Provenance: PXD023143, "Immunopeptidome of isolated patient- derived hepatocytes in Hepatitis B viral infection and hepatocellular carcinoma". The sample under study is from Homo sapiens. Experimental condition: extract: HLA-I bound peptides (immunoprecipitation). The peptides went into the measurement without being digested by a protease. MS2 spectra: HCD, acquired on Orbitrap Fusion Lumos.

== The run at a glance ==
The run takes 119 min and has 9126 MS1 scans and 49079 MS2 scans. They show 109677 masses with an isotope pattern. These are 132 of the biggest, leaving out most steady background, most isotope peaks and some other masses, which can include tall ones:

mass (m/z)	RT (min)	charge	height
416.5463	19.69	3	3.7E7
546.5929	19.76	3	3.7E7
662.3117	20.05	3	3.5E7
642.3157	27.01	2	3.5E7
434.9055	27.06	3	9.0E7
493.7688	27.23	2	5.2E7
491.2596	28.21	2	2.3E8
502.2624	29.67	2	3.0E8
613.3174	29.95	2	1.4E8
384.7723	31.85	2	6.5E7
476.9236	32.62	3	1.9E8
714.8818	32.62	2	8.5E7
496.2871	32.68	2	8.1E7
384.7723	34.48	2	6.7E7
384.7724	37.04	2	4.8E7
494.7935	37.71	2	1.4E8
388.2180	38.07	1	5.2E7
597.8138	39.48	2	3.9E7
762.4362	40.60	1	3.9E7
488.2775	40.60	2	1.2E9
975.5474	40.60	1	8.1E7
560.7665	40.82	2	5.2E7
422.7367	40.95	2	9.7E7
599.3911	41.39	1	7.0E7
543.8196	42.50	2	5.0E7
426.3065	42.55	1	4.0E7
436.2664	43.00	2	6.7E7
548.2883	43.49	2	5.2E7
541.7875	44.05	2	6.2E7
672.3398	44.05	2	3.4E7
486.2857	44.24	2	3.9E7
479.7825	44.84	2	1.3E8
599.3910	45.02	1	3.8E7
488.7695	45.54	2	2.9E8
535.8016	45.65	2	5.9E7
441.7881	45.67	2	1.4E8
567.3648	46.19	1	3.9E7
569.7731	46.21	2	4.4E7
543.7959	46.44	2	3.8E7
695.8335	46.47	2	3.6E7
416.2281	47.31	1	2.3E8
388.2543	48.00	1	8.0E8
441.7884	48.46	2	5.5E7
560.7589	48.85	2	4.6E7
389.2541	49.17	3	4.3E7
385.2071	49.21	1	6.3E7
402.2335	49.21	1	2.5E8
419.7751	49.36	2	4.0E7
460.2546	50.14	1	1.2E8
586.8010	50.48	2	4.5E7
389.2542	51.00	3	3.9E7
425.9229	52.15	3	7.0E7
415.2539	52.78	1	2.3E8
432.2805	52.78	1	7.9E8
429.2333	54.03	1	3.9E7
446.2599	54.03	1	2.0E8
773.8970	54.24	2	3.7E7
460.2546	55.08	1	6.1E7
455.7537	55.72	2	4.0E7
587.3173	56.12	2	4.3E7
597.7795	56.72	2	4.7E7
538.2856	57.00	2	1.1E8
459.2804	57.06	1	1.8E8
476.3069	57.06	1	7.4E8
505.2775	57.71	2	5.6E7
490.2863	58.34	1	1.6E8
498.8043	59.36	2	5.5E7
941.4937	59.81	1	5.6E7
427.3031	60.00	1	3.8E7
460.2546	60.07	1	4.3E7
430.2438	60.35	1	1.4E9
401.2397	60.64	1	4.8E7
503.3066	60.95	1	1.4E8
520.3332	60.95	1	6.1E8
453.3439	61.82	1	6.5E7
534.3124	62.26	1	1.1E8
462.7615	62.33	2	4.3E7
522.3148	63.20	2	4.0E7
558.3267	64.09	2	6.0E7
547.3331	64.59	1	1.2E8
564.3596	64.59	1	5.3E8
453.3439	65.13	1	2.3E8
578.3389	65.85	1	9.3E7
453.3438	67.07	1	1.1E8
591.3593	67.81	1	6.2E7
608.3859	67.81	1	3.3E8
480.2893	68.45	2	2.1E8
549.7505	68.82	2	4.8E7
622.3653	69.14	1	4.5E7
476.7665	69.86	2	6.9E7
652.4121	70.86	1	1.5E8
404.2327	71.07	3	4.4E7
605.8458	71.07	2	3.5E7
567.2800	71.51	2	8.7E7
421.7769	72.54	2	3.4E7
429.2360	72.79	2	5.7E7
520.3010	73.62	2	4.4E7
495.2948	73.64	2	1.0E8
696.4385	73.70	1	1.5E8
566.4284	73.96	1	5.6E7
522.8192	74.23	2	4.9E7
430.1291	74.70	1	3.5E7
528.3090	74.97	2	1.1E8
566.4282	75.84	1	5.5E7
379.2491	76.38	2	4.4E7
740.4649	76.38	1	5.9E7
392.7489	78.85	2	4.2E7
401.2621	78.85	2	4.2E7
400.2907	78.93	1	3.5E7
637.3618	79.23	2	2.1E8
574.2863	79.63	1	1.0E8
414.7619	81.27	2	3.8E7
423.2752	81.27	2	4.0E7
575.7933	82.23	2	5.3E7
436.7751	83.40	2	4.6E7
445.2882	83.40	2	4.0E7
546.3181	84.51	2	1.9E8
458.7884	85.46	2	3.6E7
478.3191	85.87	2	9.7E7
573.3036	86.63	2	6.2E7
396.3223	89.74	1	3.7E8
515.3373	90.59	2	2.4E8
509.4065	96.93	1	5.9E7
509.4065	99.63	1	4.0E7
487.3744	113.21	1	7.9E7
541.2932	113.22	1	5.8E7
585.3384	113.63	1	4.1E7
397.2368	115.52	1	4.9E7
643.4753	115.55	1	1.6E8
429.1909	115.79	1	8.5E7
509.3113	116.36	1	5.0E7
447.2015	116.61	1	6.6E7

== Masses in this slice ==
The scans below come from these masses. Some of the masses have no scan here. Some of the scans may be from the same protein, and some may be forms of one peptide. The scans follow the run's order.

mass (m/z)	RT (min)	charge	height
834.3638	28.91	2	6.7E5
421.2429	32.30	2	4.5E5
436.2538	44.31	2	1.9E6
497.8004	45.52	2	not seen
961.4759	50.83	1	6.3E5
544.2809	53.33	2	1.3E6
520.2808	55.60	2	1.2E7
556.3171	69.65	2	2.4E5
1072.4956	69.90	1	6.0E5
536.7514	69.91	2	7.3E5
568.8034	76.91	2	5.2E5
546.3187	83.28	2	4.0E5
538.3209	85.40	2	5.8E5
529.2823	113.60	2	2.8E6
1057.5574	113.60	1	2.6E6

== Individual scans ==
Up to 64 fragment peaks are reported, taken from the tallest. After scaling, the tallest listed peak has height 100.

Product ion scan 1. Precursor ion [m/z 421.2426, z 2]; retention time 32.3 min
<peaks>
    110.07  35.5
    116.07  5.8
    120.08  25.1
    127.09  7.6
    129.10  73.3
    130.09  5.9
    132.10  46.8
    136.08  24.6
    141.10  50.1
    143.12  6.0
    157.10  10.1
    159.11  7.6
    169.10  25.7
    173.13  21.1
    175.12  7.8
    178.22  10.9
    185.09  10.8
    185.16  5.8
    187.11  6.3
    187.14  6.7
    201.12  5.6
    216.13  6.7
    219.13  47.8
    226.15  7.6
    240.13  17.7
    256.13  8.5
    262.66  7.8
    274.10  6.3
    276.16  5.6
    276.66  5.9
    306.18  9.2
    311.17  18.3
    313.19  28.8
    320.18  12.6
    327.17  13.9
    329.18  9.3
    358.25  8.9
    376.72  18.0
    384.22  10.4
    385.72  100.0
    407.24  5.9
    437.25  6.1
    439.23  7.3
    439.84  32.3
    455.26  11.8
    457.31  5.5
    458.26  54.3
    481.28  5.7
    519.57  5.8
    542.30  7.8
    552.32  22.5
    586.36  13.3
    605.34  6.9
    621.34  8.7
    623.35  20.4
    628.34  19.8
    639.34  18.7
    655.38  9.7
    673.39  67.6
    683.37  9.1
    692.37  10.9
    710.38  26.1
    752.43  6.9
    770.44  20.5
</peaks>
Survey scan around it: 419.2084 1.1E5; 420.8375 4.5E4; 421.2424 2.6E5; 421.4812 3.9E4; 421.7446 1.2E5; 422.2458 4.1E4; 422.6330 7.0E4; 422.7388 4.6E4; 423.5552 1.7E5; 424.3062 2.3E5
Interpretation: APSKPAASI (0.99)
Source protein: SWI/SNF-related matrix-associated actin-dependent regulator of chromatin subfamily A member 5 (SMARCA5, O60264)
Matched peaks: 385.72: y8^2 | 673.39: y7 | 458.26: y5 | 141.10: a2 | 219.13: y2 | 132.10: y1 | 313.19: int(PSK) | 710.38: b8 | 169.10: b2 | 552.32: b6 | 770.44: y8 | 623.35: b7 | 376.72: y8-H2O^2 | 240.13: int(PAA) | 327.17: int(PAAS) | 586.36: y6 | 692.37: b8-H2O | 185.09: int(PS) | 384.22: b4 | 157.10: int(PS-CO) | 655.38: y7-H2O | 256.13: b3 | 226.15: int(KP) | 605.34: b7-H2O | 752.43: y8-H2O | 216.13: int(SK) | 276.66: b6^2 | 481.28: b5 | 201.12: y2-H2O

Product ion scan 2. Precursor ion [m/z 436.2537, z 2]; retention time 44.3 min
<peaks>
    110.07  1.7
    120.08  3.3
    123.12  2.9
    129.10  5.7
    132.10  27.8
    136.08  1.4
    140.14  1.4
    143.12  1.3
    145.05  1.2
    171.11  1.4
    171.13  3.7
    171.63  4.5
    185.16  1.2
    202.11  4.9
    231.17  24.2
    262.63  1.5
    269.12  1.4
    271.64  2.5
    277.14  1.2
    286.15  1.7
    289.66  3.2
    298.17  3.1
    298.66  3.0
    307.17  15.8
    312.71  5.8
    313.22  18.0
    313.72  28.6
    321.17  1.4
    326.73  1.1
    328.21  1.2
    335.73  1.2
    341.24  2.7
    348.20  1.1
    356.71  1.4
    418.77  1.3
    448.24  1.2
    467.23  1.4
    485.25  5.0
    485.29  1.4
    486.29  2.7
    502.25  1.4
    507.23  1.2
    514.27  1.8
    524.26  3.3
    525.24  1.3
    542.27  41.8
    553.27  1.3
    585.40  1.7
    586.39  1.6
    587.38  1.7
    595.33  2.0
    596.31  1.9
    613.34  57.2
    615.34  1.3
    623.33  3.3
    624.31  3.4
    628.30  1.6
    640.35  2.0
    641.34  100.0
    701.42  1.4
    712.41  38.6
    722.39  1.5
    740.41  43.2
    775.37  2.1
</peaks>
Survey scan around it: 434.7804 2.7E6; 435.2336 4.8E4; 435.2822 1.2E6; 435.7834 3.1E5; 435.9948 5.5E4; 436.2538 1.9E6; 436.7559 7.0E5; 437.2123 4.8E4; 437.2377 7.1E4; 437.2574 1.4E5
Interpretation: ERAQGVVL (0.98)
Source protein: Actin-related protein 2/3 complex subunit 5-like protein (ARPC5L, Q9BPX5)
Matched peaks: 641.34: b6 | 613.34: a6 | 740.41: b7 | 542.27: b5 | 712.41: a7 | 132.10: y1 | 231.17: y2 | 485.25: b4 | 624.31: b6-NH3 | 524.26: b5-H2O | 623.33: b6-H2O | 271.64: b5^2 | 514.27: a5 | 286.15: b2 | 722.39: b7-H2O | 262.63: b5-H2O^2 | 321.17: b6^2 | 269.12: b2-NH3 | 467.23: b4-H2O | 525.24: b5-NH3

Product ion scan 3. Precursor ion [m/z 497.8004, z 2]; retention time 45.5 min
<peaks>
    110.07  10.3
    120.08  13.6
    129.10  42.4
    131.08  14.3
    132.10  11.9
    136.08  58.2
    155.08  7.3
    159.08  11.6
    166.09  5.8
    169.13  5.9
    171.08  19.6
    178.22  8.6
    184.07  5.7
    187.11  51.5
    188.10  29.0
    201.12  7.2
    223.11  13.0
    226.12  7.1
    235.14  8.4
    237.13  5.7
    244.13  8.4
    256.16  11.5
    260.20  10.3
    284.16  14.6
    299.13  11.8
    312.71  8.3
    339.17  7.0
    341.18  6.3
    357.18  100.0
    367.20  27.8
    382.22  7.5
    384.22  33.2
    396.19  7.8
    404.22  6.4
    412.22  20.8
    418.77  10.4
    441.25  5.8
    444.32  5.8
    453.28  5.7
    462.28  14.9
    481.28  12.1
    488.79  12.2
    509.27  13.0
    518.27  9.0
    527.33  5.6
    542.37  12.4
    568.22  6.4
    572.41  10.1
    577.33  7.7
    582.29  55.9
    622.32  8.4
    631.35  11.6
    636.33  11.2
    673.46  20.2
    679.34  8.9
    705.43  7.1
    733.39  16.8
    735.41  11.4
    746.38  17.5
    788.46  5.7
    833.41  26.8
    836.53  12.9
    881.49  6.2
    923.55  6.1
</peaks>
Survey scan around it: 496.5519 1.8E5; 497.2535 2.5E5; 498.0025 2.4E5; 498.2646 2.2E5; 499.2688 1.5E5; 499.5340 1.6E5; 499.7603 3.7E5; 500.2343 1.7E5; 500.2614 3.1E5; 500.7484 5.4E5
Interpretation: ASYTKALKL (0.99)
Source protein: Serine-protein kinase ATM (ATM, Q13315)
Matched peaks: 136.08: imm(Y) | 673.46: y6 | 462.28: y8^2 | 131.08: a2 | 836.53: y7 | 488.79: precursor-H2O^2 | 132.10: y1 | 159.08: b2 | 735.41: b7 | 418.77: y7^2 | 260.20: y2 | 572.41: y5 | 622.32: b6 | 923.55: y8 | 444.32: y4 | 453.28: y8-H2O^2

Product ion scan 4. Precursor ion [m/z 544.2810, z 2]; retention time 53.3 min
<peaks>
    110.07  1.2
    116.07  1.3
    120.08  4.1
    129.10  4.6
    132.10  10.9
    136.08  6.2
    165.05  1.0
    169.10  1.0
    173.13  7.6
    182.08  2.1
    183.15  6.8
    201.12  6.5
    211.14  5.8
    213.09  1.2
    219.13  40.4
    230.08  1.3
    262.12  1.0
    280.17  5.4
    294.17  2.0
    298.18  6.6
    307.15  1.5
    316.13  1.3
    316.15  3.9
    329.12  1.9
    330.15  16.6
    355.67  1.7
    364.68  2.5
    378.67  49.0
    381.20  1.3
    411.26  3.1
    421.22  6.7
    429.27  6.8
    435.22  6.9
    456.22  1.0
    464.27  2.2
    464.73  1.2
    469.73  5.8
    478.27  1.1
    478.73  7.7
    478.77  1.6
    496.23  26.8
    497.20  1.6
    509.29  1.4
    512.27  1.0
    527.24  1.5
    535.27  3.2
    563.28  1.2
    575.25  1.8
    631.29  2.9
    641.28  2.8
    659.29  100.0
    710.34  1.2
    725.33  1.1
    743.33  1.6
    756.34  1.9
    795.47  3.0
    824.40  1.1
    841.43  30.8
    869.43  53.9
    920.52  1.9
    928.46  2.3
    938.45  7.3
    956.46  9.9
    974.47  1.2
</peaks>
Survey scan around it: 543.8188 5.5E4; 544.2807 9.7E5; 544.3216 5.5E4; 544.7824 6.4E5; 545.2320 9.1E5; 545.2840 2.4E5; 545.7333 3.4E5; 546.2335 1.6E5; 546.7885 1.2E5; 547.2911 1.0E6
Interpretation: RHSDYPLSL (0.99)
Source protein: GDP-fucose protein O-fucosyltransferase 4 (FUT11, Q495W5)
Matched peaks: 659.29: b5 | 869.43: b7 | 378.67: b6^2 | 219.13: y2 | 841.43: a7 | 496.23: b4 | 330.15: b5^2 | 132.10: y1 | 956.46: b8 | 478.73: b8^2 | 938.45: b8-H2O | 435.22: b7^2 | 429.27: y4 | 183.15: int(PL-CO) | 298.18: int(PLS) | 201.12: y2-H2O | 136.08: imm(Y) | 469.73: b8-H2O^2 | 211.14: int(PL) | 280.17: int(PLS-H2O) | 535.27: precursor-H2O^2 | 411.26: y4-H2O | 631.29: a5 | 641.28: b5-H2O | 928.46: a8 | 294.17: b2 | 756.34: b6 | 381.20: b3 | 110.07: imm(H)

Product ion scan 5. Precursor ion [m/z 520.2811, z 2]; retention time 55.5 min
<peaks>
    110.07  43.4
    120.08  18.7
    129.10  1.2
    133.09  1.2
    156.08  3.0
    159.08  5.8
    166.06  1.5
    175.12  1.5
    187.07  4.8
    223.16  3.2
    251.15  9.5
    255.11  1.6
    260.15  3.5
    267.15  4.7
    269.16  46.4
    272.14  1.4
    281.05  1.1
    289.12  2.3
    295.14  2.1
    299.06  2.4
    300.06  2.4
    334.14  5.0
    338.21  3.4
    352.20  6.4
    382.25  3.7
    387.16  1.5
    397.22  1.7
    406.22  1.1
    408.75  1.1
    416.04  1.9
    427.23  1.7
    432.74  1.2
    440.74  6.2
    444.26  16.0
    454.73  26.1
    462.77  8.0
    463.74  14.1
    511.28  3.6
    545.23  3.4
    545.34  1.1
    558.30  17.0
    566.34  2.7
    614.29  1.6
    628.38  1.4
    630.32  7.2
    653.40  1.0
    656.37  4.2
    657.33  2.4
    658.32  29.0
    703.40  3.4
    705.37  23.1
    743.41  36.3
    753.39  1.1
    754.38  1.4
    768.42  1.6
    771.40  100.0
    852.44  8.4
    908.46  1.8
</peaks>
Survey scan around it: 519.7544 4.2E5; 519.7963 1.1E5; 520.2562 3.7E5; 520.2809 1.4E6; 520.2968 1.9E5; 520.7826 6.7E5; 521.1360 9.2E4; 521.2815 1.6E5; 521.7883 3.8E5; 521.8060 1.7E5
Interpretation: DRDGTIIHL (0.99)
Source protein: Tyrosine-protein phosphatase non-receptor type 6 (PTPN6, P29350)
Matched peaks: 771.40: b7 | 269.16: y2 | 110.07: imm(H) | 743.41: a7 | 658.32: b6 | 454.73: b8^2 | 251.15: y2-H2O | 462.77: y8^2 | 630.32: a6 | 159.08: int(GT) | 382.25: y3 | 511.28: precursor-H2O^2 | 545.23: b5 | 908.46: b8 | 768.42: y7 | 255.11: b2-NH3 | 387.16: b3 | 272.14: b2 | 754.38: b7-NH3 | 753.39: b7-H2O | 653.40: y6

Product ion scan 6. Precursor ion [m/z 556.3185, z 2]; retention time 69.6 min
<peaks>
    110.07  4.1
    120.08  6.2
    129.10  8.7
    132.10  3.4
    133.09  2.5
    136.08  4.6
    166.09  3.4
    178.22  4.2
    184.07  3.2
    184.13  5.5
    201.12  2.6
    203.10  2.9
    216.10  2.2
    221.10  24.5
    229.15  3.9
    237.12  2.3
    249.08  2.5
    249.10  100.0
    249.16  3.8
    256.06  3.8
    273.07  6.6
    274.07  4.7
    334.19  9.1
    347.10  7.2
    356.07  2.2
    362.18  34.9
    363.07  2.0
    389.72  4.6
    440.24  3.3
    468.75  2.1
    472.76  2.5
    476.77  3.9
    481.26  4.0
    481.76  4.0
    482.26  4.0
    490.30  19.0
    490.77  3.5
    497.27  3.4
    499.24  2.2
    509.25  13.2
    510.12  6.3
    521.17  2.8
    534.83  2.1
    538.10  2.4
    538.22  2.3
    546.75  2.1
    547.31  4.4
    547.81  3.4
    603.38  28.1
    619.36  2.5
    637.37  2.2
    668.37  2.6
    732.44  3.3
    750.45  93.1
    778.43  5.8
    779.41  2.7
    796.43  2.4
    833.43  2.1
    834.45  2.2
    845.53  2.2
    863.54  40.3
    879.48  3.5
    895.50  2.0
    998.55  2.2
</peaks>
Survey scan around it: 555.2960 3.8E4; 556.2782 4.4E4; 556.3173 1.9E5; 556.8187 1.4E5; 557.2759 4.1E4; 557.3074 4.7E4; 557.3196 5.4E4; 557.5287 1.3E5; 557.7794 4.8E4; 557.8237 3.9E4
Interpretation: [Gln->pyro-Glu]-QHIFLRTTL (0.99)
Source protein: Inositol 1,4,5-trisphosphate-gated calcium channel ITPR2 (ITPR2, Q14571)
Matched peaks: 249.10: b2 | 750.45: y6 | 863.54: y7 | 362.18: b3 | 603.38: y5 | 221.10: a2 | 490.30: y4 | 509.25: b4 | 334.19: a3 | 120.08: imm(F) | 778.43: b6 | 389.72: b6^2 | 547.31: precursor-H2O^2 | 110.07: imm(H) | 482.26: b8-H2O^2 isotope | 481.26: a4 | 481.76: b8-H2O^2 | 879.48: b7 | 490.77: b8^2 | 547.81: precursor-NH3^2 | 132.10: y1 | 732.44: y6-H2O | 440.24: b7^2 | 203.10: int(TT) | 845.53: y7-H2O

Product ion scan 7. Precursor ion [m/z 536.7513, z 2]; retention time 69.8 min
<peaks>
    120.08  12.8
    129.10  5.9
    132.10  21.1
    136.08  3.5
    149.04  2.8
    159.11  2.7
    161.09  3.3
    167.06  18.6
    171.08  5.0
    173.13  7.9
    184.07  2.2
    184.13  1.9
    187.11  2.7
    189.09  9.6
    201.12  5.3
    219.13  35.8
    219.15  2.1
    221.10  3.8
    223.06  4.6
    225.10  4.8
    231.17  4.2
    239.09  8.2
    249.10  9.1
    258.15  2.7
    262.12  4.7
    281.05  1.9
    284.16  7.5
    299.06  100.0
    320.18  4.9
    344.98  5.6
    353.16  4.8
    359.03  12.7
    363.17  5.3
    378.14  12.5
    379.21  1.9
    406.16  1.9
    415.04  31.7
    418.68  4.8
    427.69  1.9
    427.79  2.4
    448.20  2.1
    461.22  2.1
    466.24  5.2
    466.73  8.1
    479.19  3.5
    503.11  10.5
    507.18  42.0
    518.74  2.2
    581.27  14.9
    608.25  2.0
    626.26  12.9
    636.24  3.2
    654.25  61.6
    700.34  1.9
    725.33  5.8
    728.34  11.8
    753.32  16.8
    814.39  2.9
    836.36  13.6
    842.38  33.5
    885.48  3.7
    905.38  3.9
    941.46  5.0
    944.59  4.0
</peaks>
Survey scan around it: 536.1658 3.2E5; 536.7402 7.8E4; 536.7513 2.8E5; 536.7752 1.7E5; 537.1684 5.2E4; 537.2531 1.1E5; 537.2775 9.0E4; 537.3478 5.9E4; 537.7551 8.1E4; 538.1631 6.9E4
Interpretation: [Gln->pyro-Glu]-QHEEFVTSL (0.99)
Source protein: Calcium homeostasis endoplasmic reticulum protein (CHERP, Q8IWX8)
Matched peaks: 654.25: b5 | 507.18: b4 | 219.13: y2 | 132.10: y1 | 753.32: b6 | 836.36: b7-H2O | 626.26: a5 | 120.08: imm(F) | 378.14: b3 | 249.10: b2 | 725.33: a6 | 201.12: y2-H2O | 320.18: y3 | 418.68: b7-H2O^2 | 221.10: a2 | 479.19: a4 | 636.24: b5-H2O | 427.69: b7^2 | 406.16: int(EEF)

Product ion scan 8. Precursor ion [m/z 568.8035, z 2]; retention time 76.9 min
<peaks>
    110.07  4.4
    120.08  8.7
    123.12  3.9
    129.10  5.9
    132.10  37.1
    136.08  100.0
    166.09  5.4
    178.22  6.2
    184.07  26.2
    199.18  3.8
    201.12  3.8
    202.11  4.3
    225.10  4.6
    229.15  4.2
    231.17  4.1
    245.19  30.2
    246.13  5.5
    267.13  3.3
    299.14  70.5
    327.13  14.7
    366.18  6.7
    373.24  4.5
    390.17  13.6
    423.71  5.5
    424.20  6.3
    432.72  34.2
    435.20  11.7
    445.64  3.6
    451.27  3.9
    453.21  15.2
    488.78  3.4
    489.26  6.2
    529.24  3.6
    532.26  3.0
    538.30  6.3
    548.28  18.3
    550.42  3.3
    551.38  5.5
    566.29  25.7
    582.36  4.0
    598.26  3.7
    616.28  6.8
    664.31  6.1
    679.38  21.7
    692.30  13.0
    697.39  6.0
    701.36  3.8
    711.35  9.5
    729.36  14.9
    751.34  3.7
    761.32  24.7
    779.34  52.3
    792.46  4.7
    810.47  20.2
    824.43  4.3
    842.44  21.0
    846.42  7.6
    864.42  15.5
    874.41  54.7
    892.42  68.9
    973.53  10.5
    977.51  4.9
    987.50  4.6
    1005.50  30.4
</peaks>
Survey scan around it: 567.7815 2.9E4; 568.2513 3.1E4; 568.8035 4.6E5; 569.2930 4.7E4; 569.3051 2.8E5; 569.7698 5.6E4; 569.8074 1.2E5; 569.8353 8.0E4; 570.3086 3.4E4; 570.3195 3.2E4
Interpretation: YYLDHSILL (0.99)
Source protein: Solute carrier family 41 member 2 (SLC41A2, Q96JW4)
Matched peaks: 136.08: imm(Y) | 299.14: a2 | 892.42: b7 | 874.41: b7-H2O | 779.34: b6 | 132.10: y1 | 1005.50: b8 | 245.19: y2 | 761.32: b6-H2O | 679.38: y6-H2O | 810.47: y7 | 864.42: a7 | 453.21: int(LDHS) | 327.13: b2 | 390.17: b6^2 | 692.30: b5 | 973.53: y8 | 366.18: int(LDH) | 664.31: a5 | 697.39: y6 | 977.51: a8 | 792.46: y7-H2O | 987.50: b8-H2O | 225.10: int(HS) | 110.07: imm(H) | 582.36: y5 | 451.27: int(HSIL) | 201.12: int(SI) | 751.34: a6 | 529.24: int(YLDH)

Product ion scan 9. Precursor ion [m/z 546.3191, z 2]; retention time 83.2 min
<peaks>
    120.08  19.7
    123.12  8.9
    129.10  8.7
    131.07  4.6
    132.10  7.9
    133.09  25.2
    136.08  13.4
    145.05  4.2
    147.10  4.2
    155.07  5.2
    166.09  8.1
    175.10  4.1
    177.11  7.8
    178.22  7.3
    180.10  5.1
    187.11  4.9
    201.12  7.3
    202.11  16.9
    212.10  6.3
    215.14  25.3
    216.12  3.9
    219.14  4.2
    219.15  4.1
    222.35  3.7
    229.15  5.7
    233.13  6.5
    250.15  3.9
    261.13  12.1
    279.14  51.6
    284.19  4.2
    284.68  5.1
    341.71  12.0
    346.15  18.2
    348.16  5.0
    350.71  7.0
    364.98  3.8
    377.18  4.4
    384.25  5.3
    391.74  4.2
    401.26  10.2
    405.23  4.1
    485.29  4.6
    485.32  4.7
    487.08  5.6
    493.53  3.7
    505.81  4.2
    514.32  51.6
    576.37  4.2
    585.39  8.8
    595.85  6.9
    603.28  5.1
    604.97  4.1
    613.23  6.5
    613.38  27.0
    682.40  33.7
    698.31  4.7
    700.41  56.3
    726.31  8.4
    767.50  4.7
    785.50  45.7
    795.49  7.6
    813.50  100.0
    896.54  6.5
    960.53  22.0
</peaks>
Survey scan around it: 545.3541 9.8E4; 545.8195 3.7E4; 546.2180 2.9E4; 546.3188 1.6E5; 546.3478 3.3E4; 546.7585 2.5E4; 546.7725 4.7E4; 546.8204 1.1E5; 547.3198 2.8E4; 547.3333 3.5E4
Interpretation: RPFLVSIM[Oxidation]L (0.99)
Source protein: Inositol 1,4,5-trisphosphate-gated calcium channel ITPR2 (ITPR2, Q14571)
Matched peaks: 813.50: b7 | 700.41: b6 | 514.32: b4 | 279.14: y2 | 785.50: a7 | 682.40: b6-H2O | 613.38: b5 | 215.14: y2-CH4SO | 960.53: b8 | 120.08: imm(F) | 261.13: y2-H2O | 341.71: b6-H2O^2 | 585.39: a5 | 132.10: y1 | 795.49: b7-H2O | 201.12: int(SI) | 350.71: b6^2 | 896.54: b8-CH4SO | 348.16: int(SIM[Oxidation]) | 187.11: int(VS)

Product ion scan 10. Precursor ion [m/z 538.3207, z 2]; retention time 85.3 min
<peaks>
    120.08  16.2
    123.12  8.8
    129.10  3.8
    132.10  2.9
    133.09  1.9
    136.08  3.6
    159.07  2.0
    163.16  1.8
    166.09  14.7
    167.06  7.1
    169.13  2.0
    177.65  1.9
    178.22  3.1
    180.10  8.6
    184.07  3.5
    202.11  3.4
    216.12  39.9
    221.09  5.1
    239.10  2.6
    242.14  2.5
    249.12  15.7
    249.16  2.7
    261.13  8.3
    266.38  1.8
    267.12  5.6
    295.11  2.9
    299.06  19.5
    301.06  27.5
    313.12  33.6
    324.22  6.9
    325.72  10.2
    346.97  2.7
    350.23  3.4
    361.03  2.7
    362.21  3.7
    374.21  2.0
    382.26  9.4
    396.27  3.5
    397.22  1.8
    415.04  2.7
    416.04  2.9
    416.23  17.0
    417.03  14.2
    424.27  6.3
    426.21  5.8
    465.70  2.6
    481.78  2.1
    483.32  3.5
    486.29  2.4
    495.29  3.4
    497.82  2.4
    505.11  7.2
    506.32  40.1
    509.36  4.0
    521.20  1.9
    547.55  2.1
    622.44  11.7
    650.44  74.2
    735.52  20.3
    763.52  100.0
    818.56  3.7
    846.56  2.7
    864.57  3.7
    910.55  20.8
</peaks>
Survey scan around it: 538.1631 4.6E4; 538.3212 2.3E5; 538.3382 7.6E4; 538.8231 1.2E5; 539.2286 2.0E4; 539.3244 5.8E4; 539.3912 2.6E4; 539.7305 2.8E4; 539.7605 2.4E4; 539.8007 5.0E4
Interpretation: RPAVLLLM[Oxidation]F (0.99)
Source protein: BOS complex subunit TMEM147 (TMEM147, Q9BVK8)
Matched peaks: 763.52: b7 | 650.44: b6 | 506.32: precursor-CH4SO^2 | 313.12: y2 | 910.55: b8 | 735.52: a7 | 120.08: imm(F) | 249.12: y2-CH4SO | 166.09: y1 | 622.44: a6 | 325.72: b6^2 | 382.26: b7^2 | 261.13: int(LM[Oxidation]) | 424.27: b4 | 426.21: y3 | 362.21: y3-CH4SO | 396.27: a4 | 295.11: y2-H2O | 846.56: b8-CH4SO | 374.21: int(LLM[Oxidation])

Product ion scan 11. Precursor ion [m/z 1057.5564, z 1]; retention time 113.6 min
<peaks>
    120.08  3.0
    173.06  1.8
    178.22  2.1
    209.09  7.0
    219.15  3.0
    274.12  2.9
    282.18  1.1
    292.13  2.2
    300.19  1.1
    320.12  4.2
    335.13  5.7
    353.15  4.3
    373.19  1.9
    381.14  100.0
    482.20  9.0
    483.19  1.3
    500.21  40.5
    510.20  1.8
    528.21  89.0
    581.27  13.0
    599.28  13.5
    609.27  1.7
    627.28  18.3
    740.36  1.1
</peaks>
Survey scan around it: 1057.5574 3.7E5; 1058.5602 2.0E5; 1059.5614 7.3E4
Interpretation: [Gln->pyro-Glu]-QPGDFVLSVL (0.99)
Source protein: Tyrosine-protein phosphatase non-receptor type 6 (PTPN6, P29350)
Matched peaks: 381.14: b4 | 528.21: b5 | 500.21: a5 | 627.28: b6 | 599.28: a6 | 209.09: b2 | 353.15: a4 | 320.12: int(GDF) | 120.08: imm(F) | 510.20: b5-H2O | 173.06: int(GD) | 609.27: b6-H2O | 740.36: b7 | 300.19: y3-H2O

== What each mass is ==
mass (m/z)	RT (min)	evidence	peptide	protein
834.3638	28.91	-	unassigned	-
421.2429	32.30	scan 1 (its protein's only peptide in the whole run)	APSKPAASI	SMARCA5 (rests on one peptide)
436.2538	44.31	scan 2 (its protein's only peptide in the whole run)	ERAQGVVL	ARPC5L (rests on one peptide)
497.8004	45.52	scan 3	ASYTKALKL	ATM
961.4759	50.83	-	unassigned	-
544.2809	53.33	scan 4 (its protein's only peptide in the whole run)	RHSDYPLSL	FUT11 (rests on one peptide)
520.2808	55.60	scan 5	DRDGTIIHL	PTPN6
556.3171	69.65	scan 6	[Gln->pyro-Glu]-QHIFLRTTL	ITPR2
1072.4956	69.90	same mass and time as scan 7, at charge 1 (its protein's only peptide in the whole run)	[Gln->pyro-Glu]-QHEEFVTSL	CHERP (rests on one peptide)
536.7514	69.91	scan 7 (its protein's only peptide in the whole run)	[Gln->pyro-Glu]-QHEEFVTSL	CHERP (rests on one peptide)
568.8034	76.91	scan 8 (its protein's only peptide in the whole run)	YYLDHSILL	SLC41A2 (rests on one peptide)
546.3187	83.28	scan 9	RPFLVSIM[Oxidation]L	ITPR2
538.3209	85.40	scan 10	RPAVLLLM[Oxidation]F	TMEM147
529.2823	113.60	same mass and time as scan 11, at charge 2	[Gln->pyro-Glu]-QPGDFVLSVL	PTPN6
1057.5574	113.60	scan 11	[Gln->pyro-Glu]-QPGDFVLSVL	PTPN6

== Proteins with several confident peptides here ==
- Scans 5 and 11: 2 peptides of Tyrosine-protein phosphatase non-receptor type 6 (PTPN6, P29350). These scans cover residues 88-96 and 141-150 of its 595 residues.
- Scans 6 and 9: 2 peptides of Inositol 1,4,5-trisphosphate-gated calcium channel ITPR2 (ITPR2, Q14571). These scans cover residues 260-268 and 2288-2296 of its 2701 residues.